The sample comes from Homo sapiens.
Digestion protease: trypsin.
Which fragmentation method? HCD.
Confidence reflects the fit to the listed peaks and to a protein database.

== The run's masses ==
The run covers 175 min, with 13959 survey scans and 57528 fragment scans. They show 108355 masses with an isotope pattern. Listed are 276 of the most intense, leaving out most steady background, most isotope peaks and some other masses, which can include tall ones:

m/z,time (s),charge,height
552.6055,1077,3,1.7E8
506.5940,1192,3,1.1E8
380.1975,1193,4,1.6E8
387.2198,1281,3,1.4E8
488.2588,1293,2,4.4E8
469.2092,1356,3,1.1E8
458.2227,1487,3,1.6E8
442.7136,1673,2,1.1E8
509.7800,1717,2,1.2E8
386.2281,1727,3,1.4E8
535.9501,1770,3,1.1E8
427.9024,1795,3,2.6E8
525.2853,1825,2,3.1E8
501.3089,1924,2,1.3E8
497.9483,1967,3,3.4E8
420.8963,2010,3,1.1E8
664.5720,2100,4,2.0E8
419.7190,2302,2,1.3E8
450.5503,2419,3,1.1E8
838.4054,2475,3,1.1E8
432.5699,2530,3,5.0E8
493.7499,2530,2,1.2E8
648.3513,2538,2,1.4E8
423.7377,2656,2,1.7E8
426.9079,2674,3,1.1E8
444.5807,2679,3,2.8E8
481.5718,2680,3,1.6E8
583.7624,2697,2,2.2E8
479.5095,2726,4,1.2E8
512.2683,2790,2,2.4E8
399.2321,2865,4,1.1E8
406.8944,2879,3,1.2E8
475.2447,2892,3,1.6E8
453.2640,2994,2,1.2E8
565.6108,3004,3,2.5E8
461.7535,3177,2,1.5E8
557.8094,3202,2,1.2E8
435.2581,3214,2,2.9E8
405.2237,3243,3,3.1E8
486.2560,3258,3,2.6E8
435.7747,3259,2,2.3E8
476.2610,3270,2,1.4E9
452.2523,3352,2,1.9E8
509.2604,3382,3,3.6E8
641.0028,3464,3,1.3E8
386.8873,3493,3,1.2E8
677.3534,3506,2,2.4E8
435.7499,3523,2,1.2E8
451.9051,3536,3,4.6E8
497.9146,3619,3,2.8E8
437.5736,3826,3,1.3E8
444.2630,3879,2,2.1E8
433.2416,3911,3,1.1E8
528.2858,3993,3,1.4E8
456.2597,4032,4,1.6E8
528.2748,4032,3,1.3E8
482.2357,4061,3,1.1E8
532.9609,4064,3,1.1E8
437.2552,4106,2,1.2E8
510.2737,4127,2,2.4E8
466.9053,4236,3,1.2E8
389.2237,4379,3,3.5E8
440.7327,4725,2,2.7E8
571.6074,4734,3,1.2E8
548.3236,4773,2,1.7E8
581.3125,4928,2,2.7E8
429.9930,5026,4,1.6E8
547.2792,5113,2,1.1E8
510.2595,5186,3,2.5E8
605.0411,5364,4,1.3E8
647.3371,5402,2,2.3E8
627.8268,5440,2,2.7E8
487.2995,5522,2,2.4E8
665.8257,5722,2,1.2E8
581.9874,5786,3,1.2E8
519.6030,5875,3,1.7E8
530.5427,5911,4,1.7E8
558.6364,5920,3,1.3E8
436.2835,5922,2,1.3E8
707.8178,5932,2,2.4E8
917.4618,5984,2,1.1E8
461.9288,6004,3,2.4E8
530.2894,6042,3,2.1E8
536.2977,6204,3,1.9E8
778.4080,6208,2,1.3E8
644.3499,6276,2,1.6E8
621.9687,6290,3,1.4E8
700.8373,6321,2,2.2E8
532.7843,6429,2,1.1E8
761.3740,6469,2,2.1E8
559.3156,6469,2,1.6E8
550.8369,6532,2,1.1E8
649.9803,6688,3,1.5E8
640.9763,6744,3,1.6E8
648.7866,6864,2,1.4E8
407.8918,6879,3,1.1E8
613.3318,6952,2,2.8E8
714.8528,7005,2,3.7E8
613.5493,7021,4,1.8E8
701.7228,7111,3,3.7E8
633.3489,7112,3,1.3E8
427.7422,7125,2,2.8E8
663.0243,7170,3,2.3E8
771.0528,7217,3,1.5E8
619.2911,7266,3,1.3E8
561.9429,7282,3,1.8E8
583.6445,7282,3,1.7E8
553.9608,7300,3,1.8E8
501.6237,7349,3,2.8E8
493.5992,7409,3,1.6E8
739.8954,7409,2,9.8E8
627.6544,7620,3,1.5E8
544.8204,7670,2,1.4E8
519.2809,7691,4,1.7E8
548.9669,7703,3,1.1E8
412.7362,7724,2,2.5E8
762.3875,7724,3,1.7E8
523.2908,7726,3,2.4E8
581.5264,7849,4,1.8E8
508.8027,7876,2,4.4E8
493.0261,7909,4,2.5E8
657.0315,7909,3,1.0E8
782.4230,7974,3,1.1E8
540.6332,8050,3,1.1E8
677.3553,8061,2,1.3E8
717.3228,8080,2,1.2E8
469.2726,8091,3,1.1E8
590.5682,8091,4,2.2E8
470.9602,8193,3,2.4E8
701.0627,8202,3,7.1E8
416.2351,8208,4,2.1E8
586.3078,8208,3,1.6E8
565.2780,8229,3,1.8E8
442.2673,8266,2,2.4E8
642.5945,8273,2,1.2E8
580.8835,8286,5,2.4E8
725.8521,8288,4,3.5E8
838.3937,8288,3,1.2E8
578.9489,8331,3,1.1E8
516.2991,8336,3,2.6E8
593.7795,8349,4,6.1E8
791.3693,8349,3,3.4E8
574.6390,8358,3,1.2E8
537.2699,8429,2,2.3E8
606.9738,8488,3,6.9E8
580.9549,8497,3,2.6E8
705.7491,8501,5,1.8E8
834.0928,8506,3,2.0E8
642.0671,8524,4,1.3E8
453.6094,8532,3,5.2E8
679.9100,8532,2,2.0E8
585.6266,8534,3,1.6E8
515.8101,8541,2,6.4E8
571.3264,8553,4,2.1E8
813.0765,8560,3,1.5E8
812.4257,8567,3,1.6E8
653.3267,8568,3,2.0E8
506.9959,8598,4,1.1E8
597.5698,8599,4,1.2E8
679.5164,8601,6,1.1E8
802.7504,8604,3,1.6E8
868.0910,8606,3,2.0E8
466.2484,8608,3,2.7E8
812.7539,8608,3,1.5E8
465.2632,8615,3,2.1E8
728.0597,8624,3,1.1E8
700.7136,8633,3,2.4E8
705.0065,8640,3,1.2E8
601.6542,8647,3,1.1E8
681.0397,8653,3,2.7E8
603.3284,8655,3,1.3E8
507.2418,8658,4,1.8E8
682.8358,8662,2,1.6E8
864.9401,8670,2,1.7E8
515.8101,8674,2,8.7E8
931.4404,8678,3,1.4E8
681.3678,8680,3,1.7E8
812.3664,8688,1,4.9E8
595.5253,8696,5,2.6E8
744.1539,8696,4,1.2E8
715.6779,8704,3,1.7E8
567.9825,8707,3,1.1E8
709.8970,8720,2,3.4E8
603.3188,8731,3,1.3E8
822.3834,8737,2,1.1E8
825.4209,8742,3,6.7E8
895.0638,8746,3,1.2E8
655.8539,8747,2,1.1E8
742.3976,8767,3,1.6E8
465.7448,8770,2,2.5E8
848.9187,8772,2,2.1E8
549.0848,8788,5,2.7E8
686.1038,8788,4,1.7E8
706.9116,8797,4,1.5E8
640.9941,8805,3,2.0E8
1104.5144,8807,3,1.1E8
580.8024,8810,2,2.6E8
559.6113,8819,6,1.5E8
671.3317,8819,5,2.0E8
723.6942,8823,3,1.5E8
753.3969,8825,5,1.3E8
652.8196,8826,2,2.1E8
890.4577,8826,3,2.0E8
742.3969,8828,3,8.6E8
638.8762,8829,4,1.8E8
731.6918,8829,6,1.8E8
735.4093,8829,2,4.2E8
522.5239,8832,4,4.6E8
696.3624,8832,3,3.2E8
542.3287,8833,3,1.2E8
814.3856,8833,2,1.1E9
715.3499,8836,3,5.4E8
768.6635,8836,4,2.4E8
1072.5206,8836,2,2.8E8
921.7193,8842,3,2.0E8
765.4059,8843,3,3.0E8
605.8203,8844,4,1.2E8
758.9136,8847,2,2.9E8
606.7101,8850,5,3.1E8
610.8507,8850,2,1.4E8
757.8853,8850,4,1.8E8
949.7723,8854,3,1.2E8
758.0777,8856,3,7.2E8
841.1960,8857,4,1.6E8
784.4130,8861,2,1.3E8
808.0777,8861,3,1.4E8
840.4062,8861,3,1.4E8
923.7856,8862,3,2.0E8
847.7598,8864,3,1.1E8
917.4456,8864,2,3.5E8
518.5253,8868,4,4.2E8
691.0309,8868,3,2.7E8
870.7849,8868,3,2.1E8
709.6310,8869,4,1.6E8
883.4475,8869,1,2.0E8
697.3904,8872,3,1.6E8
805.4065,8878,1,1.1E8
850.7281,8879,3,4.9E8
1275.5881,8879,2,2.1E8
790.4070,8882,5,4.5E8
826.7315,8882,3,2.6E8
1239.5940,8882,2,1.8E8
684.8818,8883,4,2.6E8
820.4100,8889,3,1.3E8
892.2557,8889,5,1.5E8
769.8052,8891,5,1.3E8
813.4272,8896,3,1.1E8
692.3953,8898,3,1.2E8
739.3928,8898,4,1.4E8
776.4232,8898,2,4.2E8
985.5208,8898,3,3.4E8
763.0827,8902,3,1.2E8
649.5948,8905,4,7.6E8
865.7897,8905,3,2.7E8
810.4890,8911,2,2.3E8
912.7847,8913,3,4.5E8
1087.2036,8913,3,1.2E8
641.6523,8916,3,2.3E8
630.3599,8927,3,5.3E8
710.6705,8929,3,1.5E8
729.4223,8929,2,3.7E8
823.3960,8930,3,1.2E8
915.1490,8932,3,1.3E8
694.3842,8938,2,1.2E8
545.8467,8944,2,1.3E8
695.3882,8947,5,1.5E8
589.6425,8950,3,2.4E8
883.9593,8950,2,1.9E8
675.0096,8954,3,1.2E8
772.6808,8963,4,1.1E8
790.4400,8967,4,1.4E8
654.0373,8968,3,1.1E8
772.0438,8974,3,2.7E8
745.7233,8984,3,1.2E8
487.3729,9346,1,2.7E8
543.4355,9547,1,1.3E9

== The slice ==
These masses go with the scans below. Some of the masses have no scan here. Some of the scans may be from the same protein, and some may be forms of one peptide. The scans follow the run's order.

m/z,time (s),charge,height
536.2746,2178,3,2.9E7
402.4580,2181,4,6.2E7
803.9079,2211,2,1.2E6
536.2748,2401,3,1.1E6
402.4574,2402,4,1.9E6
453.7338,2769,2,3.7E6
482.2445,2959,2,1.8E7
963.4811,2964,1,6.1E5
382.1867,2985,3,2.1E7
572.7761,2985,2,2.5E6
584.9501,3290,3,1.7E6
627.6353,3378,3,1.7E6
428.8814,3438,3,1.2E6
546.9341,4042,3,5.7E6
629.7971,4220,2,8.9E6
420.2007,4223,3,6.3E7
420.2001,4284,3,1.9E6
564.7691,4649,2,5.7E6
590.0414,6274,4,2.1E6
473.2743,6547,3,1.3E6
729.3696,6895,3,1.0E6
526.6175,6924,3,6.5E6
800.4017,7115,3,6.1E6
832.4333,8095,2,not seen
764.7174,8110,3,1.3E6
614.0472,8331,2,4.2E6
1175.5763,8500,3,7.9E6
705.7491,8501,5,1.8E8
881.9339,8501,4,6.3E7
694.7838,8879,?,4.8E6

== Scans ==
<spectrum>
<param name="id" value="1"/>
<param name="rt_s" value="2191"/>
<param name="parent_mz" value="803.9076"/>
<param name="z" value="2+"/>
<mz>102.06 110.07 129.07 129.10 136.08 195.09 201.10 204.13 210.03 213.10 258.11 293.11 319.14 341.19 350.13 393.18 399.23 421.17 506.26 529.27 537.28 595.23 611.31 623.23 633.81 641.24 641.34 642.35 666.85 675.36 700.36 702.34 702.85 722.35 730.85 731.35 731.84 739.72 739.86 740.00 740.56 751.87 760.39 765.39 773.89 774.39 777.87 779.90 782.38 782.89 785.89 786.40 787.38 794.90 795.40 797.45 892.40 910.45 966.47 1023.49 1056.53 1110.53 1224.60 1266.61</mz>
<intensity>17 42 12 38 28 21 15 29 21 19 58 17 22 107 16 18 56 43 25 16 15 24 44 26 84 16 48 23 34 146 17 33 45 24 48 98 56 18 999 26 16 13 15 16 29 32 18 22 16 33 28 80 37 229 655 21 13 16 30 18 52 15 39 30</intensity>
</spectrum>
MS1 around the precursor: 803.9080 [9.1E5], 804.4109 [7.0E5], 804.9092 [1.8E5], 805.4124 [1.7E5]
First choice: AGEYIFERGSRHGK
Estimated confidence: 99%
Next best: none
Fragment assignments: 204.13 -> y2, 341.19 -> y3, 641.34 -> y6, 797.45 -> y7, 399.23 -> y7^2, 537.28 -> y9^2, 675.36 -> y11^2, 129.07 -> b2, 258.11 -> b3, 421.17 -> b4, 966.47 -> b8, 1023.49 -> b9, 1110.53 -> b10, 1266.61 -> b11, 633.81 -> b11^2, 702.34 -> b12^2, 730.85 -> b13^2, 129.10 -> y1-H2O, 1056.53 -> y9-NH3, 666.85 -> y11-NH3^2, 731.35 -> y12-NH3^2, 722.35 -> b13-NH3^2, 794.90 -> prec-H2O^2, 795.40 -> prec-NH3^2, 195.09 -> HG internal, 293.11 -> EY internal, 350.13 -> GEY internal, 102.06 -> immonium E, 110.07 -> immonium H, 136.08 -> immonium Y, 702.85 -> b12^2 isotope

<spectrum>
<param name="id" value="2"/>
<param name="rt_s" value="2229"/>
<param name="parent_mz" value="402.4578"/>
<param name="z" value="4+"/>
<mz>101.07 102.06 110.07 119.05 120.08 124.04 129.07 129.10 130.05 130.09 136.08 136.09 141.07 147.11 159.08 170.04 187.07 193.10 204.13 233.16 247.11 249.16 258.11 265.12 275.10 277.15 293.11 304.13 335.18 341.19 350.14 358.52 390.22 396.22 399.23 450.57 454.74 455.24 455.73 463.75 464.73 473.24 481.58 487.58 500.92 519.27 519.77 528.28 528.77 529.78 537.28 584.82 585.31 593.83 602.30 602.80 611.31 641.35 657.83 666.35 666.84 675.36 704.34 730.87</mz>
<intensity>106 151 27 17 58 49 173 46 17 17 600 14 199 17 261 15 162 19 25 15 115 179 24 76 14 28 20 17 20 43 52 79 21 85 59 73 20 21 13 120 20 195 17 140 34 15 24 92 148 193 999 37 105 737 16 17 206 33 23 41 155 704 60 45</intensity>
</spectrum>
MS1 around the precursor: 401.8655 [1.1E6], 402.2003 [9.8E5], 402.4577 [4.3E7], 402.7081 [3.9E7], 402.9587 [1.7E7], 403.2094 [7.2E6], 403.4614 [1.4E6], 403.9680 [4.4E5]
Same neutral mass as scan 1, at another charge. The peaks in common include that scan's b2, b3, y2, y3, y6, y7^2, y9^2 and y11^2.
First choice: AGEYIFERGSRHGK
Estimated confidence: 99%
Next best: none
Fragment assignments: 147.11 -> y1, 204.13 -> y2, 341.19 -> y3, 641.35 -> y6, 399.23 -> y7^2, 463.75 -> y8^2, 537.28 -> y9^2, 358.52 -> y9^3, 593.83 -> y10^2, 396.22 -> y10^3, 675.36 -> y11^2, 450.57 -> y11^3, 129.07 -> b2, 258.11 -> b3, 129.10 -> y1-H2O, 130.09 -> y1-NH3, 390.22 -> y7-H2O^2, 454.74 -> y8-H2O^2, 455.24 -> y8-NH3^2, 528.28 -> y9-H2O^2, 528.77 -> y9-NH3^2, 584.82 -> y10-H2O^2, 585.31 -> y10-NH3^2, 666.35 -> y11-H2O^2, 666.84 -> y11-NH3^2, 730.87 -> y12-H2O^2, 101.07 -> a2, 159.08 -> GE-CO internal, 187.07 -> GE internal, 249.16 -> YI-CO internal, 265.12 -> EY-CO internal, 275.10 -> EY-H2O internal, 277.15 -> YI internal, 293.11 -> EY internal, 350.14 -> GEY internal, 102.06 -> immonium E, 110.07 -> immonium H, 120.08 -> immonium F, 136.08 -> immonium Y

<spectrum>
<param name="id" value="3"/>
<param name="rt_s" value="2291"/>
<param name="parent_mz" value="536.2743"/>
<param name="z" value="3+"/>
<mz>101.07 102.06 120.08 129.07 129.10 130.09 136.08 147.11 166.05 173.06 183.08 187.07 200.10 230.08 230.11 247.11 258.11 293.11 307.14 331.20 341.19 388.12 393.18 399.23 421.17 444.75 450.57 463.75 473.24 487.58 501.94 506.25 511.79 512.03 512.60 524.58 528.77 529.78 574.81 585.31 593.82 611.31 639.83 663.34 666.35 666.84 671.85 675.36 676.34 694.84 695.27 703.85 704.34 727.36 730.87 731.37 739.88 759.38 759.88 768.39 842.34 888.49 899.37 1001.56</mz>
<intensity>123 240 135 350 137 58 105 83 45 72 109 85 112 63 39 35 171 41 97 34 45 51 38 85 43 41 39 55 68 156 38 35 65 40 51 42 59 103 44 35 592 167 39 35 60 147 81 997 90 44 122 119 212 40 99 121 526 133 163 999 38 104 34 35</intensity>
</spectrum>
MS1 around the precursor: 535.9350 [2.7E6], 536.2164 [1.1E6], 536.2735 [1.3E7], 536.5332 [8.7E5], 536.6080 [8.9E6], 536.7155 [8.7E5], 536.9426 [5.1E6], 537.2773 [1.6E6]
Same neutral mass as scan 1, in a different charge state, but 2 min later. The peaks in common include scan 1's b2, b3, b4, y3, y7^2 and y11^2.
First choice: AGEYIFERGSRHGK
Estimated confidence: 99%
Next best: none
Fragment assignments: 147.11 -> y1, 341.19 -> y3, 399.23 -> y7^2, 463.75 -> y8^2, 593.82 -> y10^2, 675.36 -> y11^2, 450.57 -> y11^3, 739.88 -> y12^2, 768.39 -> y13^2, 512.60 -> y13^3, 129.07 -> b2, 258.11 -> b3, 421.17 -> b4, 129.10 -> y1-H2O, 130.09 -> y1-NH3, 528.77 -> y9-NH3^2, 585.31 -> y10-NH3^2, 666.35 -> y11-H2O^2, 666.84 -> y11-NH3^2, 731.37 -> y12-NH3^2, 759.38 -> y13-H2O^2, 759.88 -> y13-NH3^2, 101.07 -> a2, 230.11 -> a3, 393.18 -> a4, 187.07 -> GE internal, 293.11 -> EY internal, 102.06 -> immonium E, 120.08 -> immonium F, 136.08 -> immonium Y

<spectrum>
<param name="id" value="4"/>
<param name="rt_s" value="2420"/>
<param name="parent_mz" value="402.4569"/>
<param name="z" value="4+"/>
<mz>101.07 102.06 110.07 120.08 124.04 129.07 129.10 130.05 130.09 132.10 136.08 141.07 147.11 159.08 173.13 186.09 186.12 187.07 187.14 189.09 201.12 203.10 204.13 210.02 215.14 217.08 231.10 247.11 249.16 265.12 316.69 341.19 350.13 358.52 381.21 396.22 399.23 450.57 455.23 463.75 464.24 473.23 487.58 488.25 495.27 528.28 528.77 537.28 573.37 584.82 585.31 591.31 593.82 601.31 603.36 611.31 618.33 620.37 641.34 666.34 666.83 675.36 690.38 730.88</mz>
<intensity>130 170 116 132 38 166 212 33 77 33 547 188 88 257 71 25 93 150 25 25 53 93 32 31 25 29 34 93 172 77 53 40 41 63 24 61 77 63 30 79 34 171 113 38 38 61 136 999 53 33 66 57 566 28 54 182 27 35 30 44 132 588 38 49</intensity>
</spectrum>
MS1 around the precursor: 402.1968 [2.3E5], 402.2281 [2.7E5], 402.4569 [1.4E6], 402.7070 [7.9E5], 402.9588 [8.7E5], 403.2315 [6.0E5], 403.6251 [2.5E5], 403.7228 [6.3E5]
Same neutral mass as scan 1, at another charge, but 4 min later. Shared peaks include that scan's b2, y2, y3, y6, y7^2, y9^2 and y11^2.
First choice: AGEYIFERGSRHGK
Estimated confidence: 99%
Next best: none
Fragment assignments: 147.11 -> y1, 204.13 -> y2, 341.19 -> y3, 641.34 -> y6, 399.23 -> y7^2, 463.75 -> y8^2, 537.28 -> y9^2, 358.52 -> y9^3, 593.82 -> y10^2, 396.22 -> y10^3, 675.36 -> y11^2, 450.57 -> y11^3, 129.07 -> b2, 129.10 -> y1-H2O, 130.09 -> y1-NH3, 186.12 -> y2-H2O, 455.23 -> y8-NH3^2, 528.28 -> y9-H2O^2, 528.77 -> y9-NH3^2, 584.82 -> y10-H2O^2, 585.31 -> y10-NH3^2, 666.34 -> y11-H2O^2, 730.88 -> y12-H2O^2, 101.07 -> a2, 159.08 -> GE-CO internal, 187.07 -> GE internal, 350.13 -> GEY internal, 102.06 -> immonium E, 110.07 -> immonium H, 120.08 -> immonium F, 136.08 -> immonium Y

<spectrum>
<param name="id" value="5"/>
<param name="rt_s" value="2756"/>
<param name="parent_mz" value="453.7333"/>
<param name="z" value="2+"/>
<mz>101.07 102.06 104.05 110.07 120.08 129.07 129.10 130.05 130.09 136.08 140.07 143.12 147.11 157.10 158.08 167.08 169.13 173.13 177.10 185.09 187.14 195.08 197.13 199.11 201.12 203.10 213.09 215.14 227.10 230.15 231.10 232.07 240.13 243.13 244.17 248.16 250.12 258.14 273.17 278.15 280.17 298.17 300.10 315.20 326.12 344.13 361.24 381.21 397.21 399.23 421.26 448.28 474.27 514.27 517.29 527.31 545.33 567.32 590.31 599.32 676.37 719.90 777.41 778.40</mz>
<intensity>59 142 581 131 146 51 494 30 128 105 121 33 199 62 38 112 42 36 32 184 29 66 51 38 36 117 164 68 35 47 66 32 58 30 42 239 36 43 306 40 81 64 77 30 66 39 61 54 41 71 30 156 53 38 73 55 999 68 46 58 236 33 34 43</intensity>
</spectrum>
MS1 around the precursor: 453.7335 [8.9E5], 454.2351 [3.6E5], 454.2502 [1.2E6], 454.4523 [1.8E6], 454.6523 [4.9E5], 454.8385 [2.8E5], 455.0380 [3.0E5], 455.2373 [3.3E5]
First choice: ETMPSITK
Estimated confidence: 99%
Next best: none
Fragment assignments: 147.11 -> y1, 248.16 -> y2, 361.24 -> y3, 448.28 -> y4, 545.33 -> y5, 273.17 -> y5^2, 676.37 -> y6, 231.10 -> b2, 129.10 -> y1-H2O, 130.09 -> y1-NH3, 230.15 -> y2-H2O, 527.31 -> y5-H2O, 213.09 -> b2-H2O, 344.13 -> b3-H2O, 102.06 -> a1, 203.10 -> a2, 157.10 -> PS-CO internal, 167.08 -> PS-H2O internal, 173.13 -> SI-CO internal, 185.09 -> PS internal, 187.14 -> IT-CO internal, 197.13 -> IT-H2O internal, 201.12 -> SI internal, 215.14 -> IT internal, 399.23 -> PSIT internal, 104.05 -> immonium M

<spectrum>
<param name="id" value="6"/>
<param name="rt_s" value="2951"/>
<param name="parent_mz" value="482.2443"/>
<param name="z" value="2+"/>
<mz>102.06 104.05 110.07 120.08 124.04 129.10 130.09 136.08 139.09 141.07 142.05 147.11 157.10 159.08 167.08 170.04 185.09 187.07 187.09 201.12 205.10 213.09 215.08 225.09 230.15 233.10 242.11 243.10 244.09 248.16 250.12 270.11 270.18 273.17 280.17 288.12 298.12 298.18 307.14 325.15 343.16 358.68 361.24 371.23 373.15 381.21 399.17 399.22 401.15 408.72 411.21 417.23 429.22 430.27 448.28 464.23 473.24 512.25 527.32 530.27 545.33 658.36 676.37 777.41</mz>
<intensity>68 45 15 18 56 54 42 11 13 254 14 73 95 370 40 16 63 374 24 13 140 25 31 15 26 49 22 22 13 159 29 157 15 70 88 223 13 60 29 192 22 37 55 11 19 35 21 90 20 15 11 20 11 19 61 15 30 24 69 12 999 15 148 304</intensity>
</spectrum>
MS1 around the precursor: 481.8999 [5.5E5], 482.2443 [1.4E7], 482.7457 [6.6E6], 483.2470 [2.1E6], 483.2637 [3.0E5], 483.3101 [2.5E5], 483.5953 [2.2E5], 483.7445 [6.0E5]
Compared with scan 5, the neutral mass is about 57.02 Da heavier. Shared peaks include scan 5's y1, y2, y3, y4, y5, y5^2 and y6. Shifted by that mass: scan 5's b2 to 288.12 (b3 here).
First choice: GETMPSITK
Estimated confidence: 99%
Next best: none
Fragment assignments: 147.11 -> y1, 248.16 -> y2, 361.24 -> y3, 448.28 -> y4, 545.33 -> y5, 273.17 -> y5^2, 676.37 -> y6, 777.41 -> y7, 187.07 -> b2, 288.12 -> b3, 129.10 -> y1-H2O, 130.09 -> y1-NH3, 230.15 -> y2-H2O, 430.27 -> y4-H2O, 527.32 -> y5-H2O, 658.36 -> y6-H2O, 270.11 -> b3-H2O, 401.15 -> b4-H2O, 159.08 -> a2, 473.24 -> prec-H2O^2, 157.10 -> PS-CO internal, 167.08 -> PS-H2O internal, 185.09 -> PS internal, 201.12 -> SI internal, 205.10 -> TM-CO internal, 215.08 -> TM-H2O internal, 233.10 -> TM internal, 280.17 -> PSI-H2O internal, 298.18 -> PSI internal, 399.22 -> PSIT internal, 429.22 -> MPSI internal, 102.06 -> immonium E, 104.05 -> immonium M

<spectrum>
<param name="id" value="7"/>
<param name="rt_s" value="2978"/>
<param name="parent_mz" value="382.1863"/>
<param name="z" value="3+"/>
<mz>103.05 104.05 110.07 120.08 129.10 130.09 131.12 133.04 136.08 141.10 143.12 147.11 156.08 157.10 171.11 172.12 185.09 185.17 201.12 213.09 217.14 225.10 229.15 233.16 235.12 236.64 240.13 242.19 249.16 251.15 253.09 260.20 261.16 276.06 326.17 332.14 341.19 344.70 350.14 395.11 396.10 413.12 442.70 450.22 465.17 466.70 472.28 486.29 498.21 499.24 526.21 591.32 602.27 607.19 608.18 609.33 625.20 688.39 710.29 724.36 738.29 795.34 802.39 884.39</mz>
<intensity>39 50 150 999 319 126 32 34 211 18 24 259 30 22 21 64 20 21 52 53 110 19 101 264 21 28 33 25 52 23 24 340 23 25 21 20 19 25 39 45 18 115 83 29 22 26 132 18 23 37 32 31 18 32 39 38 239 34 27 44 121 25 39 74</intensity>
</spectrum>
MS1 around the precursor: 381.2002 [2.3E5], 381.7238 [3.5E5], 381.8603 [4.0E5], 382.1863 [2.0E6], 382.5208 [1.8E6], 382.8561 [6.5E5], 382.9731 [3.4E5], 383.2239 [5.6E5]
First choice: FIC(cam)DHPDIK
Estimated confidence: 99%
Next best: none
Fragment assignments: 147.11 -> y1, 260.20 -> y2, 472.28 -> y4, 236.64 -> y4^2, 609.33 -> y5, 724.36 -> y6, 884.39 -> y7, 442.70 -> y7^2, 499.24 -> y8^2, 261.16 -> b2, 129.10 -> y1-H2O, 130.09 -> y1-NH3, 242.19 -> y2-H2O, 591.32 -> y5-H2O, 233.16 -> a2, 185.09 -> PD-CO internal, 213.09 -> PD internal, 225.10 -> DH-CO internal, 235.12 -> HP internal, 253.09 -> DH internal, 276.06 -> C(cam)D internal, 326.17 -> PDI internal, 350.14 -> DHP internal, 413.12 -> C(cam)DH internal, 465.17 -> DHPD internal, 526.21 -> IC(cam)DH internal, 110.07 -> immonium H, 120.08 -> immonium F, 133.04 -> immonium C(cam)

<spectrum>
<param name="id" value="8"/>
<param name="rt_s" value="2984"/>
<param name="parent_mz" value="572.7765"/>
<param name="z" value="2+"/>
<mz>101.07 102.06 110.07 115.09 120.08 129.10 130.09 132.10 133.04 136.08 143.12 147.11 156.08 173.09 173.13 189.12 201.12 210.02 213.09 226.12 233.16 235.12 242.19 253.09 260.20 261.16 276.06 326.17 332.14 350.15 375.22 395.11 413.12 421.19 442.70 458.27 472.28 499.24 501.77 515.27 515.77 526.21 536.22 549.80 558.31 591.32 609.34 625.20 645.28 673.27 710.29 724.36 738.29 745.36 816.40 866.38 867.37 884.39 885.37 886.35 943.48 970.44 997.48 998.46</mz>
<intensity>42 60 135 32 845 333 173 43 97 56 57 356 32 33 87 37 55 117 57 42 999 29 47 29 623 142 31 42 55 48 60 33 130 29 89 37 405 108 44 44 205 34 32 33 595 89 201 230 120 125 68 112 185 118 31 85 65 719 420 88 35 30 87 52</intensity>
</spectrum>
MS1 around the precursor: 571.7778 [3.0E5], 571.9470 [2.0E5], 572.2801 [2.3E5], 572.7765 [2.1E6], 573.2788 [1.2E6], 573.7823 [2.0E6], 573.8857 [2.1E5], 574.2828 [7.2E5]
The same neutral mass as scan 7, at another charge and at about the same time. Recurring here: scan 7's y1, y2, y4, y5, y6, y7, y7^2 and y8^2.
First choice: FIC(cam)DHPDIK
Estimated confidence: 99%
Next best: none
Fragment assignments: 147.11 -> y1, 260.20 -> y2, 375.22 -> y3, 472.28 -> y4, 609.34 -> y5, 724.36 -> y6, 884.39 -> y7, 442.70 -> y7^2, 997.48 -> y8, 499.24 -> y8^2, 261.16 -> b2, 421.19 -> b3, 536.22 -> b4, 673.27 -> b5, 885.37 -> b7, 129.10 -> y1-H2O, 130.09 -> y1-NH3, 242.19 -> y2-H2O, 591.32 -> y5-H2O, 866.38 -> y7-H2O, 867.37 -> y7-NH3, 233.16 -> a2, 645.28 -> a5, 213.09 -> PD internal, 235.12 -> HP internal, 253.09 -> DH internal, 276.06 -> C(cam)D internal, 326.17 -> PDI internal, 350.15 -> DHP internal, 413.12 -> C(cam)DH internal, 526.21 -> IC(cam)DH internal, 110.07 -> immonium H, 120.08 -> immonium F, 133.04 -> immonium C(cam)

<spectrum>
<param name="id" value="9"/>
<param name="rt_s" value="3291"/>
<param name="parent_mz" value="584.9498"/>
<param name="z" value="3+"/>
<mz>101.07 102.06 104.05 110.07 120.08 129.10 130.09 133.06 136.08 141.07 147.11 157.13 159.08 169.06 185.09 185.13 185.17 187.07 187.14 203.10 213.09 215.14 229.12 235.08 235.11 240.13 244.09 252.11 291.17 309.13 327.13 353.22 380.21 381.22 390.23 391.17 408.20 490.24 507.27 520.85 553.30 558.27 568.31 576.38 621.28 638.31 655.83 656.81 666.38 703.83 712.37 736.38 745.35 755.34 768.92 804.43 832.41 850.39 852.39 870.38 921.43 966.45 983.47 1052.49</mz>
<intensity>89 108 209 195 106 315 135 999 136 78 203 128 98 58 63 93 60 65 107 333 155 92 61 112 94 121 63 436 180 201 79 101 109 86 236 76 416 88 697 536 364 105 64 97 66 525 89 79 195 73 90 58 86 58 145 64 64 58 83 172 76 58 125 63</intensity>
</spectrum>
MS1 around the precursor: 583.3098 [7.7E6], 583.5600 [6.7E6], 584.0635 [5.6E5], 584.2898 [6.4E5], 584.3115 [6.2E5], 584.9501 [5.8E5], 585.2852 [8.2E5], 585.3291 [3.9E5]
First choice: NHGVVMPDANKENTLN
Estimated confidence: 99%
Next best: none
Fragment assignments: 133.06 -> y1, 832.41 -> y7, 558.27 -> y10^2, 252.11 -> b2, 309.13 -> b3, 408.20 -> b4, 507.27 -> b5, 638.31 -> b6, 850.39 -> b8, 921.43 -> b9, 703.83 -> b13^2, 229.12 -> y2-NH3, 235.08 -> b2-NH3, 391.17 -> b4-NH3, 490.24 -> b5-NH3, 621.28 -> b6-NH3, 745.35 -> b14-H2O^2, 380.21 -> a4, 159.08 -> DA-CO internal, 185.09 -> PD-CO internal, 187.07 -> DA internal, 187.14 -> TL-CO internal, 213.09 -> PD internal, 215.14 -> TL internal, 244.09 -> EN internal, 102.06 -> immonium E, 104.05 -> immonium M, 110.07 -> immonium H

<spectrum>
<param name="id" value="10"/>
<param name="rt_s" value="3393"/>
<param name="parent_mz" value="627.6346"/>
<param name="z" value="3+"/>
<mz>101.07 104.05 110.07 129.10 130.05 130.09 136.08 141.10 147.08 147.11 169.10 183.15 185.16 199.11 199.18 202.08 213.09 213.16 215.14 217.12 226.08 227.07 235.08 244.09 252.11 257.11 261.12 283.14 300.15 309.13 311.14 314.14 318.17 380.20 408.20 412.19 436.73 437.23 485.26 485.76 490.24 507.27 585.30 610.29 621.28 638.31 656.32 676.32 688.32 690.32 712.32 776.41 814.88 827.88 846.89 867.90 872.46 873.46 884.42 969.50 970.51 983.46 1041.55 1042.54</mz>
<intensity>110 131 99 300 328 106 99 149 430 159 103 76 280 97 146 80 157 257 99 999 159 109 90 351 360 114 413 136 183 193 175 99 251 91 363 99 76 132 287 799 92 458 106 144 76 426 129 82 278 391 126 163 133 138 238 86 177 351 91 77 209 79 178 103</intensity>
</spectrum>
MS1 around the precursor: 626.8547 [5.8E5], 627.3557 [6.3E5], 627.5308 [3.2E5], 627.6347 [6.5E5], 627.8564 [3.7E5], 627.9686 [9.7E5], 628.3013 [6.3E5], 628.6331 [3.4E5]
Against scan 9, this peptide measures about 128.05 Da heavier. Shared peaks include that scan's b2, b3, b4, b5 and b6. Moved by the same mass: scan 9's y1 to 261.12 (y2 here).
First choice: NHGVVMPDANKENTLNQ
Estimated confidence: 90%
Next best: none
Fragment assignments: 147.08 -> y1, 261.12 -> y2, 252.11 -> b2, 309.13 -> b3, 408.20 -> b4, 507.27 -> b5, 638.31 -> b6, 130.05 -> y1-NH3, 244.09 -> y2-NH3, 235.08 -> b2-NH3, 490.24 -> b5-NH3, 621.28 -> b6-NH3, 311.14 -> b6-NH3^2, 380.20 -> a4, 101.07 -> immonium Q, 104.05 -> immonium M, 110.07 -> immonium H

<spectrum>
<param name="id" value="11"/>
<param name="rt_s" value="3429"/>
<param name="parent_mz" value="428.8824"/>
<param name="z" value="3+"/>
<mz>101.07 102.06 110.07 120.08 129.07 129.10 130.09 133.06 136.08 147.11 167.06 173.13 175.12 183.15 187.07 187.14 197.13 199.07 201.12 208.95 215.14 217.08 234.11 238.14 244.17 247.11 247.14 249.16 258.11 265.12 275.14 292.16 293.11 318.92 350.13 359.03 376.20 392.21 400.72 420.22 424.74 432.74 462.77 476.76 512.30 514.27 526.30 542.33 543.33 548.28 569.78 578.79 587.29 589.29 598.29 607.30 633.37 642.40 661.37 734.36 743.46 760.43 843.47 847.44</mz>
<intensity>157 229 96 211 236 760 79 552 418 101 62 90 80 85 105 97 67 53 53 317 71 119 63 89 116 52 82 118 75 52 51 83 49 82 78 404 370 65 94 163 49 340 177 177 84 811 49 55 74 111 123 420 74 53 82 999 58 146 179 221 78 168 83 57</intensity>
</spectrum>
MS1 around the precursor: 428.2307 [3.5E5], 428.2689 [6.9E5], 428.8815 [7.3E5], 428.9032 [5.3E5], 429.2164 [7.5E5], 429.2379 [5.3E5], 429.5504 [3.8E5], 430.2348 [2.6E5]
Against scan 4, this peptide measures about 322.17 Da lighter. The peaks in common include that scan's b2. Moved by the same mass, divided by the ion's charge: scan 4's y7^2 to 238.14 (y4^2 here), y9^2 to 376.20 (y6^2 here), y10^2 to 432.74 (y7^2 here), y11^2 to 514.27 (y8^2 here).
First choice: AGEYIFERGSR
Estimated confidence: 99%
Next best: none
Fragment assignments: 175.12 -> y1, 238.14 -> y4^2, 376.20 -> y6^2, 432.74 -> y7^2, 514.27 -> y8^2, 578.79 -> y9^2, 607.30 -> y10^2, 129.07 -> b2, 258.11 -> b3, 587.29 -> y5-NH3, 734.36 -> y6-NH3, 847.44 -> y7-NH3, 569.78 -> y9-H2O^2, 598.29 -> y10-H2O^2, 101.07 -> a2, 187.07 -> GE internal, 265.12 -> EY-CO internal, 293.11 -> EY internal, 350.13 -> GEY internal, 102.06 -> immonium E, 120.08 -> immonium F, 136.08 -> immonium Y

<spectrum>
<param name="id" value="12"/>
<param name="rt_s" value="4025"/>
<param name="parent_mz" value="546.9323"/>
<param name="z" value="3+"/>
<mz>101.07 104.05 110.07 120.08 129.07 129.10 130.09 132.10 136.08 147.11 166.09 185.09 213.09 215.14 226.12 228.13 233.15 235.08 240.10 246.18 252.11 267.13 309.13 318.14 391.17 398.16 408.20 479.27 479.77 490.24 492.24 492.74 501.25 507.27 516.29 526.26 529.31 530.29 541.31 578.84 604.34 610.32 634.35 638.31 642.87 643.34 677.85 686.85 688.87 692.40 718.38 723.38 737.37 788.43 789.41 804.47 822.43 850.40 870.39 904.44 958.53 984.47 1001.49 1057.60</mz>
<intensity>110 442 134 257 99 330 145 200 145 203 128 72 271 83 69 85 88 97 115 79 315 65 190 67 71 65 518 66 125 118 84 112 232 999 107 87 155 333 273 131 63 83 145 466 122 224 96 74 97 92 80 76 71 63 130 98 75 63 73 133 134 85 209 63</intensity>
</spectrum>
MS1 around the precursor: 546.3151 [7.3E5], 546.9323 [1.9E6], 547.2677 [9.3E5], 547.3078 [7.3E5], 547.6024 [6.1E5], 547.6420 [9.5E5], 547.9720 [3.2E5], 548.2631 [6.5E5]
Relative to scan 9, the neutral mass is about 114.05 Da lighter. Shared peaks include scan 9's b2, b3, b4, b5 and b6. Shifted by that mass, divided by the ion's charge: that scan's y10^2 to 501.25 (y9^2 here).
First choice: NHGVVMPDANKENTL
Estimated confidence: 99%
Next best: none
Fragment assignments: 132.10 -> y1, 233.15 -> y2, 604.34 -> y5, 718.38 -> y6, 789.41 -> y7, 904.44 -> y8, 1001.49 -> y9, 501.25 -> y9^2, 252.11 -> b2, 309.13 -> b3, 408.20 -> b4, 507.27 -> b5, 638.31 -> b6, 215.14 -> y2-H2O, 984.47 -> y9-NH3, 492.24 -> y9-H2O^2, 492.74 -> y9-NH3^2, 235.08 -> b2-NH3, 391.17 -> b4-NH3, 490.24 -> b5-NH3, 479.27 -> a5, 185.09 -> PD-CO internal, 213.09 -> PD internal, 398.16 -> PDAN internal, 526.26 -> PDANK internal, 104.05 -> immonium M, 110.07 -> immonium H

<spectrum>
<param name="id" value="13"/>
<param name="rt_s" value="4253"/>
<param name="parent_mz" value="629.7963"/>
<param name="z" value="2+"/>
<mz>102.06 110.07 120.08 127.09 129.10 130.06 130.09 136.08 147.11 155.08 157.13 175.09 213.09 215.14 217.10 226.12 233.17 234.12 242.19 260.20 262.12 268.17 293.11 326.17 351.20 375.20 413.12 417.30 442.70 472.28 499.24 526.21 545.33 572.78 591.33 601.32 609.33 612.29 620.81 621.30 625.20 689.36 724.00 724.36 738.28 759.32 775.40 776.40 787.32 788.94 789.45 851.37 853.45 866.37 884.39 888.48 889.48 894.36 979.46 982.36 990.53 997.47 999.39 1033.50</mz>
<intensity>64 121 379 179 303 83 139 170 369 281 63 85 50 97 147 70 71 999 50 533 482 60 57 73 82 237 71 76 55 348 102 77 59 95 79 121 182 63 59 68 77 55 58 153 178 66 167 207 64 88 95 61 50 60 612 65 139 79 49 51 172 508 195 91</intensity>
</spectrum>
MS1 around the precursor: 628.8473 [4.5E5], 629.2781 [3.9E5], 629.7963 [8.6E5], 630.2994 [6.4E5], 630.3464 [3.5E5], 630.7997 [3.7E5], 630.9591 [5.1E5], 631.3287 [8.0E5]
Compared with scan 8, this peptide measures about 114.04 Da heavier. Recurring here: scan 8's y1, y2, y4, y5, y6, y7, y8 and y8^2. Shifted by that mass: that scan's b2 to 375.20 (b3 here), b5 to 787.32 (b6 here), b7 to 999.39 (b8 here).
First choice: NFIC(cam)DHPDIK
Estimated confidence: 99%
Next best: none
Fragment assignments: 147.11 -> y1, 260.20 -> y2, 472.28 -> y4, 609.33 -> y5, 724.36 -> y6, 884.39 -> y7, 997.47 -> y8, 499.24 -> y8^2, 572.78 -> y9^2, 262.12 -> b2, 375.20 -> b3, 787.32 -> b6, 999.39 -> b8, 129.10 -> y1-H2O, 130.09 -> y1-NH3, 242.19 -> y2-H2O, 979.46 -> y8-H2O, 866.37 -> b7-H2O, 982.36 -> b8-NH3, 234.12 -> a2, 759.32 -> a6, 213.09 -> PD internal, 326.17 -> PDI internal, 413.12 -> C(cam)DH internal, 526.21 -> IC(cam)DH internal, 110.07 -> immonium H, 120.08 -> immonium F

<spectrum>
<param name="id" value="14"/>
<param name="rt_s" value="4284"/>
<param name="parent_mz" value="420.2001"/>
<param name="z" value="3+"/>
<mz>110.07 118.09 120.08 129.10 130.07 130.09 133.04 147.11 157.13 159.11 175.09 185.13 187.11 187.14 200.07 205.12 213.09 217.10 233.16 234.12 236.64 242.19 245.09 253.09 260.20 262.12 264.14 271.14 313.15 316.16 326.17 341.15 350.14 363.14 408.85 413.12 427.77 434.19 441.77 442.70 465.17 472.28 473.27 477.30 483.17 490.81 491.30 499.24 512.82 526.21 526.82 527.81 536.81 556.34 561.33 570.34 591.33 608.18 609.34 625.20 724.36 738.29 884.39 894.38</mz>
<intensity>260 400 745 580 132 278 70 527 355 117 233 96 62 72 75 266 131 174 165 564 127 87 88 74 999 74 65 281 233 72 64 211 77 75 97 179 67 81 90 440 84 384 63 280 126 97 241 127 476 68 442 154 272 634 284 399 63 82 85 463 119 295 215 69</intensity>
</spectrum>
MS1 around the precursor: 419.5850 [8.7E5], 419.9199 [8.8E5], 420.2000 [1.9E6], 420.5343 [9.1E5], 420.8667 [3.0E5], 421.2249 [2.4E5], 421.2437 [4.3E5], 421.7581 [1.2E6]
The same neutral mass as scan 13, in a different charge state. Recurring here: scan 13's b2, y1, y2, y4, y6, y7 and y8^2.
First choice: NFIC(cam)DHPDIK
Estimated confidence: 99%
Next best: none
Fragment assignments: 147.11 -> y1, 260.20 -> y2, 472.28 -> y4, 236.64 -> y4^2, 724.36 -> y6, 884.39 -> y7, 442.70 -> y7^2, 499.24 -> y8^2, 262.12 -> b2, 129.10 -> y1-H2O, 130.09 -> y1-NH3, 242.19 -> y2-H2O, 591.33 -> y5-H2O, 434.19 -> y7-NH3^2, 245.09 -> b2-NH3, 234.12 -> a2, 326.17 -> PDI internal, 350.14 -> DHP internal, 413.12 -> C(cam)DH internal, 465.17 -> DHPD internal, 526.21 -> IC(cam)DH internal, 110.07 -> immonium H, 120.08 -> immonium F, 133.04 -> immonium C(cam)

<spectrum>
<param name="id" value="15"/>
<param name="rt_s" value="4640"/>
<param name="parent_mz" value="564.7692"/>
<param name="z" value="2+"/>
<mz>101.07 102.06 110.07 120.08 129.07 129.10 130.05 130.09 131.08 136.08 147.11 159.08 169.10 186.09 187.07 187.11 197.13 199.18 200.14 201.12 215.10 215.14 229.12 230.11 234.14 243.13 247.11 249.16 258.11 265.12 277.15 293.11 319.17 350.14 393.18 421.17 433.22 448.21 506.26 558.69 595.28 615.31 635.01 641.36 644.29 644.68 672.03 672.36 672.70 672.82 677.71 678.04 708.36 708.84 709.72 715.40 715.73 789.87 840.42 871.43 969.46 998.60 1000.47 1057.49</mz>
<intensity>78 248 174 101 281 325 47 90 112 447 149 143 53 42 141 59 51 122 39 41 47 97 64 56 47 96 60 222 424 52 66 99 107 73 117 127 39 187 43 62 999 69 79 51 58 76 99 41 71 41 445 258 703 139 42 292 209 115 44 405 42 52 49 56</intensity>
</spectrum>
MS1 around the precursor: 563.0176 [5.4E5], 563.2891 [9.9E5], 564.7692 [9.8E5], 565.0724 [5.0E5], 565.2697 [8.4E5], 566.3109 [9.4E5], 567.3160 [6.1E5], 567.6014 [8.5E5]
Compared with scan 1, the neutral mass is about 478.28 Da lighter. Recurring here: scan 1's b2, b3 and b4. Shifted by that mass: that scan's y7 to 319.17 (y3 here).
First choice: AGEYIFERGS
Estimated confidence: 99%
Next best: none
Fragment assignments: 319.17 -> y3, 448.21 -> y4, 595.28 -> y5, 708.36 -> y6, 871.43 -> y7, 1000.47 -> y8, 1057.49 -> y9, 129.07 -> b2, 258.11 -> b3, 421.17 -> b4, 101.07 -> a2, 230.11 -> a3, 393.18 -> a4, 159.08 -> GE-CO internal, 187.07 -> GE internal, 249.16 -> YI-CO internal, 265.12 -> EY-CO internal, 277.15 -> YI internal, 293.11 -> EY internal, 350.14 -> GEY internal, 433.22 -> FER internal, 102.06 -> immonium E, 120.08 -> immonium F, 136.08 -> immonium Y

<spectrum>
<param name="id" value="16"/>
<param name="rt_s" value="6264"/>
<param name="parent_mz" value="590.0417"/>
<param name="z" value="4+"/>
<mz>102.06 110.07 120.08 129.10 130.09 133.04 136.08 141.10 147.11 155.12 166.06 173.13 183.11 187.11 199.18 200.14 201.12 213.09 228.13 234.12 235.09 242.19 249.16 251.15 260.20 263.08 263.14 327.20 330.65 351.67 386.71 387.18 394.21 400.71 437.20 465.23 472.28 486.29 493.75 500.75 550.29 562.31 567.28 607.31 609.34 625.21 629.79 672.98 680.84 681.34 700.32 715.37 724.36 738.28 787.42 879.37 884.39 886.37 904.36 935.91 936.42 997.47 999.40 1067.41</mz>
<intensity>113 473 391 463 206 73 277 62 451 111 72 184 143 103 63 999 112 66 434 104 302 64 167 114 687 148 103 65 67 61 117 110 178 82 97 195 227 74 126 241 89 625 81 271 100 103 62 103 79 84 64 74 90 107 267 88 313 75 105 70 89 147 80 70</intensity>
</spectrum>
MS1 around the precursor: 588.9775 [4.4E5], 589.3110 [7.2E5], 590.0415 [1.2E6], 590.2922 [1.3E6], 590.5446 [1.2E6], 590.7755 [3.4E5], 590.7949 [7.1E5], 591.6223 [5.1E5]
Against scan 14, the neutral mass is about 1098.56 Da heavier. The peaks in common include that scan's y1, y2, y4, y6 and y7.
First choice: NIIHGQHEAVNFIC(cam)DHPDIK
Estimated confidence: 99%
Next best: none
Fragment assignments: 147.11 -> y1, 260.20 -> y2, 472.28 -> y4, 609.34 -> y5, 724.36 -> y6, 884.39 -> y7, 997.47 -> y8, 629.79 -> y10^2, 672.98 -> y17^3, 228.13 -> b2, 400.71 -> b7^2, 465.23 -> b8^2, 500.75 -> b9^2, 550.29 -> b10^2, 607.31 -> b11^2, 680.84 -> b12^2, 129.10 -> y1-H2O, 130.09 -> y1-NH3, 242.19 -> y2-H2O, 200.14 -> a2, 213.09 -> PD internal, 251.15 -> IH internal, 102.06 -> immonium E, 110.07 -> immonium H, 120.08 -> immonium F, 133.04 -> immonium C(cam), 681.34 -> b12^2 isotope

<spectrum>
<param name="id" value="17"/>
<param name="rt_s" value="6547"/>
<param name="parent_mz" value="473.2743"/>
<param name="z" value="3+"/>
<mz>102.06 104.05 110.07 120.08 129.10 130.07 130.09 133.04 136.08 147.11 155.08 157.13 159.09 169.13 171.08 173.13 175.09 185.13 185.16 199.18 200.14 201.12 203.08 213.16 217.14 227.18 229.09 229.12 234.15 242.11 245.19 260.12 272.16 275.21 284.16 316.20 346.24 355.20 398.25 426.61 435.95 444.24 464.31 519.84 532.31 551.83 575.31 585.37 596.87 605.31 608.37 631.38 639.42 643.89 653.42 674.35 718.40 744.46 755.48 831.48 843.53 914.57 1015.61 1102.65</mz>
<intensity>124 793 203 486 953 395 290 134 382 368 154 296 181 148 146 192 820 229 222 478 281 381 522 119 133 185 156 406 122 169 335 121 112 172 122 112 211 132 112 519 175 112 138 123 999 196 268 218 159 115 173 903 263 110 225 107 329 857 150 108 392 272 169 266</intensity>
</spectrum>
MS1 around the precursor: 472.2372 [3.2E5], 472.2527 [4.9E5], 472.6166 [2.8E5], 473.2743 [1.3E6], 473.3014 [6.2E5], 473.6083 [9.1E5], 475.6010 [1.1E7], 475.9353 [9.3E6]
First choice: MALSTAVLVGEAKK
Estimated confidence: 99%
Next best: none
Fragment assignments: 147.11 -> y1, 275.21 -> y2, 346.24 -> y3, 532.31 -> y5, 631.38 -> y6, 744.46 -> y7, 843.53 -> y8, 914.57 -> y9, 1015.61 -> y10, 1102.65 -> y11, 551.83 -> y11^2, 608.37 -> y12^2, 643.89 -> y13^2, 203.08 -> b2, 674.35 -> b7, 129.10 -> y1-H2O, 130.09 -> y1-NH3, 175.09 -> a2, 157.13 -> AL-CO internal, 173.13 -> LS-CO internal, 185.13 -> AL internal, 185.16 -> VL-CO internal, 200.14 -> AK internal, 201.12 -> LS internal, 213.16 -> VL internal, 242.11 -> STA-H2O internal, 260.12 -> STA internal, 272.16 -> ALS internal, 102.06 -> immonium E, 104.05 -> immonium M

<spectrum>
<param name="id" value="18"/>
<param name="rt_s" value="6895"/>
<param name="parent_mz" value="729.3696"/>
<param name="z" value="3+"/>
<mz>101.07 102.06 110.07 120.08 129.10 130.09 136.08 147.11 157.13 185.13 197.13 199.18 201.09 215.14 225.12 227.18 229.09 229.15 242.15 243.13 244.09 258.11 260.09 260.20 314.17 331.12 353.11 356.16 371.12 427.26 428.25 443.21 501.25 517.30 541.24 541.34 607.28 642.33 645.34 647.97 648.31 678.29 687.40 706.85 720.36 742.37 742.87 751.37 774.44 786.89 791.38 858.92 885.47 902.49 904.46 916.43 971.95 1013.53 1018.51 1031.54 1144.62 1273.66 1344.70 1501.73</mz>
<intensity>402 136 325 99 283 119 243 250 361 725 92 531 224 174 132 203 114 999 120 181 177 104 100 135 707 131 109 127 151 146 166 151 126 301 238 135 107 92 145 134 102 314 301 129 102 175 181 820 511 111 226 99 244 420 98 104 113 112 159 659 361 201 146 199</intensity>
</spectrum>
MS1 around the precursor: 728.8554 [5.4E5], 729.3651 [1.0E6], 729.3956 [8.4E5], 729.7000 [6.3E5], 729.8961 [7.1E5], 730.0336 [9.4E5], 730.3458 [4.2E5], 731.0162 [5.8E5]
First choice: LLQDSGAPDGTLNIIHGQHEA
Estimated confidence: 90%
Next best: none
Fragment assignments: 356.16 -> y3, 541.24 -> y5, 678.29 -> y6, 791.38 -> y7, 904.46 -> y8, 1018.51 -> y9, 645.34 -> y12^2, 1501.73 -> y14, 751.37 -> y14^2, 786.89 -> y15^2, 858.92 -> y17^2, 916.43 -> y18^2, 227.18 -> b2, 201.09 -> y2-H2O, 742.37 -> y14-H2O^2, 971.95 -> y19-NH3^2, 199.18 -> a2, 260.09 -> DSG internal, 331.12 -> QDS internal, 101.07 -> immonium Q, 102.06 -> immonium E, 110.07 -> immonium H, 742.87 -> y14-H2O^2 isotope

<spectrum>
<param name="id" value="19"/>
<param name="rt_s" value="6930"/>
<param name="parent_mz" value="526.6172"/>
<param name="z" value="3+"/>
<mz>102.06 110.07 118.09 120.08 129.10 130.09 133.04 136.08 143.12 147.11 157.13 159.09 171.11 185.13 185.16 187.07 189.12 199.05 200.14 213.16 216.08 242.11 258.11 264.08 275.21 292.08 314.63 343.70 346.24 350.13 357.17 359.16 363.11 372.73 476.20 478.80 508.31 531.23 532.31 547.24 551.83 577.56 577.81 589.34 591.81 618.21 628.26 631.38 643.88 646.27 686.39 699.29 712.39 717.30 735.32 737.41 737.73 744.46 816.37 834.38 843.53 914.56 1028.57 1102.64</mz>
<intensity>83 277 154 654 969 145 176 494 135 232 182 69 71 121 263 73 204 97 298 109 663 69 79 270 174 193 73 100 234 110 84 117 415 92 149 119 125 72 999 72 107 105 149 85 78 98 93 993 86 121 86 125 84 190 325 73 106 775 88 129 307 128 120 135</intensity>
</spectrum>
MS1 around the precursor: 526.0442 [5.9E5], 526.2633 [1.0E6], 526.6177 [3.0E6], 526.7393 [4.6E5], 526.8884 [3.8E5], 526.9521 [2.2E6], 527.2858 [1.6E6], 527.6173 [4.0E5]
Compared with scan 17, this peptide measures about 160.03 Da heavier. The peaks in common include that scan's y5, y6, y7, y8, y9, y11, y11^2 and y13^2. Shifted by that mass: scan 17's b2 to 363.11 (b3 here), b7 to 834.38 (b8 here).
First choice: C(cam)MALSTAVLVGEAKK
Estimated confidence: 99%
Next best: none
Fragment assignments: 147.11 -> y1, 275.21 -> y2, 346.24 -> y3, 532.31 -> y5, 631.38 -> y6, 744.46 -> y7, 372.73 -> y7^2, 843.53 -> y8, 914.56 -> y9, 508.31 -> y10^2, 1102.64 -> y11, 551.83 -> y11^2, 643.88 -> y13^2, 292.08 -> b2, 363.11 -> b3, 476.20 -> b4, 735.32 -> b7, 834.38 -> b8, 129.10 -> y1-H2O, 130.09 -> y1-NH3, 646.27 -> b6-H2O, 717.30 -> b7-H2O, 816.37 -> b8-H2O, 133.04 -> a1, 264.08 -> a2, 143.12 -> AV-CO internal, 157.13 -> AL-CO internal, 171.11 -> AV internal, 185.13 -> AL internal, 185.16 -> VL-CO internal, 187.07 -> GE internal, 200.14 -> AK internal, 213.16 -> VL internal, 258.11 -> GEA internal, 102.06 -> immonium E

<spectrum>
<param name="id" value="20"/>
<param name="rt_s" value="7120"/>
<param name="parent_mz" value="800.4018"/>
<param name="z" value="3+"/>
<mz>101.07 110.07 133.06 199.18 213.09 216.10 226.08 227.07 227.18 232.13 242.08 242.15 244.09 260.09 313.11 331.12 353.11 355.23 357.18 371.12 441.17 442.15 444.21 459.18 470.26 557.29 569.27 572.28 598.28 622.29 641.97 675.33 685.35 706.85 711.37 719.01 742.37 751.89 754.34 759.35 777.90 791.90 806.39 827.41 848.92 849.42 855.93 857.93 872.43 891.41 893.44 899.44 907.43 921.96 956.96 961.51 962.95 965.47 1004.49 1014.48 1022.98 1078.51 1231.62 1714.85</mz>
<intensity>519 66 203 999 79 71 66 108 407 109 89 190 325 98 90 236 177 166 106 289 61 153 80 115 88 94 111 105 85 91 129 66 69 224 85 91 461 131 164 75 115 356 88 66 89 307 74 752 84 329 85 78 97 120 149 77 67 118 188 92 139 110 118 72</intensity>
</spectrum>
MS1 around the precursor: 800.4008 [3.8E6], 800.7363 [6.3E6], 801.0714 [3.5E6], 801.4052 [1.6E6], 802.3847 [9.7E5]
Compared with scan 18, the neutral mass is about 213.10 Da heavier. The peaks in common include scan 18's b2. Moved by the same mass: scan 18's y3 to 569.27 (y5 here), y5 to 754.34 (y7 here), y6 to 891.41 (y8 here), y7 to 1004.49 (y9 here), y9 to 1231.62 (y11 here).
First choice: LLQDSGAPDGTLNIIHGQHEAVN
Estimated confidence: 99%
Next best: none
Fragment assignments: 133.06 -> y1, 232.13 -> y2, 569.27 -> y5, 754.34 -> y7, 891.41 -> y8, 1004.49 -> y9, 1231.62 -> y11, 751.89 -> y14^2, 1714.85 -> y16, 857.93 -> y16^2, 893.44 -> y17^2, 921.96 -> y18^2, 965.47 -> y19^2, 1022.98 -> y20^2, 227.18 -> b2, 355.23 -> b3, 470.26 -> b4, 557.29 -> b5, 685.35 -> b7, 848.92 -> y16-H2O^2, 849.42 -> y16-NH3^2, 956.96 -> y19-NH3^2, 1014.48 -> y20-NH3^2, 1078.51 -> y21-NH3^2, 199.18 -> a2, 213.09 -> PD internal, 216.10 -> SGA internal, 242.08 -> DSG-H2O internal, 242.15 -> LQ internal, 244.09 -> QD internal, 260.09 -> DSG internal, 313.11 -> QDS-H2O internal, 331.12 -> QDS internal, 357.18 -> LQD internal, 444.21 -> LQDS internal, 598.28 -> PDGTLN internal, 101.07 -> immonium Q, 110.07 -> immonium H

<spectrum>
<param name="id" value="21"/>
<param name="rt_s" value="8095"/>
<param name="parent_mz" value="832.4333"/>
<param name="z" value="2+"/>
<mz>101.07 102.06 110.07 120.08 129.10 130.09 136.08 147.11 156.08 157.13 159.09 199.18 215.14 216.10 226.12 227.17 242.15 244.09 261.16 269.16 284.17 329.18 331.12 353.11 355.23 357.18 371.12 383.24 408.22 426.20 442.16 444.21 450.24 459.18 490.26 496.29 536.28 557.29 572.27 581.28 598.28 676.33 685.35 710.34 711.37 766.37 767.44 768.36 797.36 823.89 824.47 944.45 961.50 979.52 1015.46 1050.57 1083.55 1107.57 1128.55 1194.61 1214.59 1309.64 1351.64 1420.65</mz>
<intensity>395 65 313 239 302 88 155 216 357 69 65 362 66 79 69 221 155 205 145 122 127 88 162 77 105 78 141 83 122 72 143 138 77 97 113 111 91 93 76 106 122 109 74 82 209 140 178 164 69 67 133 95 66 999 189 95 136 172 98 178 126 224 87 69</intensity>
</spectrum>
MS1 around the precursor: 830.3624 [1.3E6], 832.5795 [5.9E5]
Relative to scan 18, this peptide measures about 522.23 Da lighter. Recurring here: scan 18's b2. Moved by the same mass, divided by the ion's charge: that scan's y14 to 979.52 (y9 here), y14^2 to 490.26 (y9^2 here).
First choice: LLQDSGAPDGTLNIIH
Estimated confidence: 99%
Next best: none
Fragment assignments: 156.08 -> y1, 269.16 -> y2, 496.29 -> y4, 767.44 -> y7, 979.52 -> y9, 490.26 -> y9^2, 1050.57 -> y10, 1107.57 -> y11, 1194.61 -> y12, 1309.64 -> y13, 227.17 -> b2, 355.23 -> b3, 557.29 -> b5, 685.35 -> b7, 710.34 -> y14-H2O^2, 199.18 -> a2, 215.14 -> TL internal, 216.10 -> SGA internal, 226.12 -> GAP internal, 242.15 -> LQ internal, 244.09 -> QD internal, 329.18 -> TLN internal, 331.12 -> QDS internal, 357.18 -> LQD internal, 444.21 -> LQDS internal, 598.28 -> PDGTLN internal, 101.07 -> immonium Q, 110.07 -> immonium H

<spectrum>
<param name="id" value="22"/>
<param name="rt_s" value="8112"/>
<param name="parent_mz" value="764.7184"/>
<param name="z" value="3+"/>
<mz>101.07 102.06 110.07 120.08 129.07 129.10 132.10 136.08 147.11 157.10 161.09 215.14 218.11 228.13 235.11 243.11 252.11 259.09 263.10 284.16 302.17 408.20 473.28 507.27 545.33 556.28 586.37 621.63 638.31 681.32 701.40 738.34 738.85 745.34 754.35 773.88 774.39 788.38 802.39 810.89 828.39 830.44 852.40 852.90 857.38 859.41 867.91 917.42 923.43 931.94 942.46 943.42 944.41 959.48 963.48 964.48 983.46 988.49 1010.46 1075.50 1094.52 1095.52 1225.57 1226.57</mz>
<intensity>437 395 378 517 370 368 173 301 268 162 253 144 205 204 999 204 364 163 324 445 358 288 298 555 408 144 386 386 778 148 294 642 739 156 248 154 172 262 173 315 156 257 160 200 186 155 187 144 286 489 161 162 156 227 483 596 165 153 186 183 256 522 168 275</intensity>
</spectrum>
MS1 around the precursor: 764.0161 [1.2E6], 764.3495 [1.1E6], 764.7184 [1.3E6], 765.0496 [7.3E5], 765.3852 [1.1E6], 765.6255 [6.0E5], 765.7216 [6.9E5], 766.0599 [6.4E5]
Relative to scan 10, the neutral mass is about 411.25 Da heavier. Shared peaks include that scan's b2, b4, b5 and b6.
First choice: NHGVVMPDANKENTLNQLVGAA
Estimated confidence: 99%
Next best: none
Fragment assignments: 161.09 -> y2, 218.11 -> y3, 252.11 -> b2, 408.20 -> b4, 507.27 -> b5, 638.31 -> b6, 754.35 -> b14^2, 810.89 -> b15^2, 867.91 -> b16^2, 931.94 -> b17^2, 988.49 -> b18^2, 745.34 -> b14-H2O^2, 802.39 -> b15-NH3^2, 923.43 -> b17-NH3^2, 228.13 -> VGA internal, 101.07 -> immonium Q, 102.06 -> immonium E, 110.07 -> immonium H

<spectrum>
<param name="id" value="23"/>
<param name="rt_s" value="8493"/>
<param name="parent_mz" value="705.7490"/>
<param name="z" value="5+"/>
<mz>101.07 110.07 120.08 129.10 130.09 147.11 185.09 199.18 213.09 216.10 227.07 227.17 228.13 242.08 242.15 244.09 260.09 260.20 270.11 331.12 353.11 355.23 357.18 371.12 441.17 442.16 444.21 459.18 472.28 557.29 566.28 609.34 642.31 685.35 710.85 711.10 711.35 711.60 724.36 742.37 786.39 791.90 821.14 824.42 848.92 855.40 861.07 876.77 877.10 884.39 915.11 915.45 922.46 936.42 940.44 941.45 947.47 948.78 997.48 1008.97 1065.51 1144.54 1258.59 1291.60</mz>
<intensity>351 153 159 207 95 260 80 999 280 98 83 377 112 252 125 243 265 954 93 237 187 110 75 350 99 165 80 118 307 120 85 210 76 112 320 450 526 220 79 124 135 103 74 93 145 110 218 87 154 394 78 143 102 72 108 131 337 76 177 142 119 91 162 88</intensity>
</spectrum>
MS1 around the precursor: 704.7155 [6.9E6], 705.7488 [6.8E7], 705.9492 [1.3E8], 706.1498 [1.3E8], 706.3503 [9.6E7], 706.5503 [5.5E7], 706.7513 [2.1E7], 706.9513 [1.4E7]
Relative to scan 20, this peptide measures about 1125.53 Da heavier. The peaks in common include scan 20's b2, b3, b5 and b7. Shifted by that mass: that scan's y1 to 1258.59 (y10 here).
First choice: LLQDSGAPDGTLNIIHGQHEAVNFIC(cam)DHPDIK
Estimated confidence: 99%
Next best: none
Fragment assignments: 147.11 -> y1, 260.20 -> y2, 472.28 -> y4, 609.34 -> y5, 724.36 -> y6, 884.39 -> y7, 997.48 -> y8, 1144.54 -> y9, 1258.59 -> y10, 940.44 -> y16^2, 1008.97 -> y17^2, 1065.51 -> y18^2, 786.39 -> y20^3, 876.77 -> y23^3, 915.11 -> y24^3, 947.47 -> y25^3, 227.17 -> b2, 355.23 -> b3, 557.29 -> b5, 685.35 -> b7, 129.10 -> y1-H2O, 130.09 -> y1-NH3, 199.18 -> a2, 185.09 -> PD-CO internal, 213.09 -> PD internal, 216.10 -> SGA internal, 228.13 -> LN internal, 242.08 -> DSG-H2O internal, 242.15 -> LQ internal, 244.09 -> QD internal, 260.09 -> DSG internal, 270.11 -> PDG internal, 331.12 -> QDS internal, 357.18 -> LQD internal, 444.21 -> LQDS internal, 101.07 -> immonium Q, 110.07 -> immonium H, 120.08 -> immonium F, 877.10 -> y23^3 isotope, 915.45 -> y24^3 isotope

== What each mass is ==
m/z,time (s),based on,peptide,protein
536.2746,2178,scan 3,AGEYIFERGSRHGK,ALDH6A1
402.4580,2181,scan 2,AGEYIFERGSRHGK,ALDH6A1
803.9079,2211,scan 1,AGEYIFERGSRHGK,ALDH6A1
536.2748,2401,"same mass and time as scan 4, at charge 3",AGEYIFERGSRHGK,ALDH6A1
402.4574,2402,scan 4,AGEYIFERGSRHGK,ALDH6A1
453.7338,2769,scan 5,ETMPSITK,ALDH6A1
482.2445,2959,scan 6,GETMPSITK,ALDH6A1
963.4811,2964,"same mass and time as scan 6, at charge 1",GETMPSITK,ALDH6A1
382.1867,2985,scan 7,FIC(cam)DHPDIK,ALDH6A1
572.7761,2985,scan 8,FIC(cam)DHPDIK,ALDH6A1
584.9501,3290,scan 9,NHGVVMPDANKENTLN,ALDH6A1
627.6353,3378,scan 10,NHGVVMPDANKENTLNQ,ALDH6A1
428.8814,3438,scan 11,AGEYIFERGSR,ALDH6A1
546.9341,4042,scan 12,NHGVVMPDANKENTL,ALDH6A1
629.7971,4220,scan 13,NFIC(cam)DHPDIK,ALDH6A1
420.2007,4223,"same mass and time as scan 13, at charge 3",NFIC(cam)DHPDIK,ALDH6A1
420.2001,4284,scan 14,NFIC(cam)DHPDIK,ALDH6A1
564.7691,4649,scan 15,AGEYIFERGS,ALDH6A1
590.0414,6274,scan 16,NIIHGQHEAVNFIC(cam)DHPDIK,ALDH6A1
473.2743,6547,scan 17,MALSTAVLVGEAKK,ALDH6A1
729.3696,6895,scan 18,LLQDSGAPDGTLNIIHGQHEA,ALDH6A1
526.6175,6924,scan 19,C(cam)MALSTAVLVGEAKK,ALDH6A1
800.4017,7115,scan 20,LLQDSGAPDGTLNIIHGQHEAVN,ALDH6A1
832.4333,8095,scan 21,LLQDSGAPDGTLNIIH,ALDH6A1
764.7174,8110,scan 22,NHGVVMPDANKENTLNQLVGAA,ALDH6A1
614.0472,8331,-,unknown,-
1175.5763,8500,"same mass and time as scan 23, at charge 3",LLQDSGAPDGTLNIIHGQHEAVNFIC(cam)DHPDIK,ALDH6A1
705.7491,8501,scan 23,LLQDSGAPDGTLNIIHGQHEAVNFIC(cam)DHPDIK,ALDH6A1
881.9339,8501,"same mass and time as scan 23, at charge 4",LLQDSGAPDGTLNIIHGQHEAVNFIC(cam)DHPDIK,ALDH6A1
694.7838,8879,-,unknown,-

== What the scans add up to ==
- Scans 1, 2, 3, 4, 5, 6, 7, 8, 9, 10, 11, 12, 13, 14, 15, 16, 17, 18, 19, 20, 21, 22 and 23: 18 peptides of Methylmalonate-semialdehyde/malonate-semialdehyde dehydrogenase [acylating], mitochondrial (ALDH6A1, Q02252). These scans cover residues 157-165, 224-255, 265-278, 288-309 and 317-331 of its 535 residues.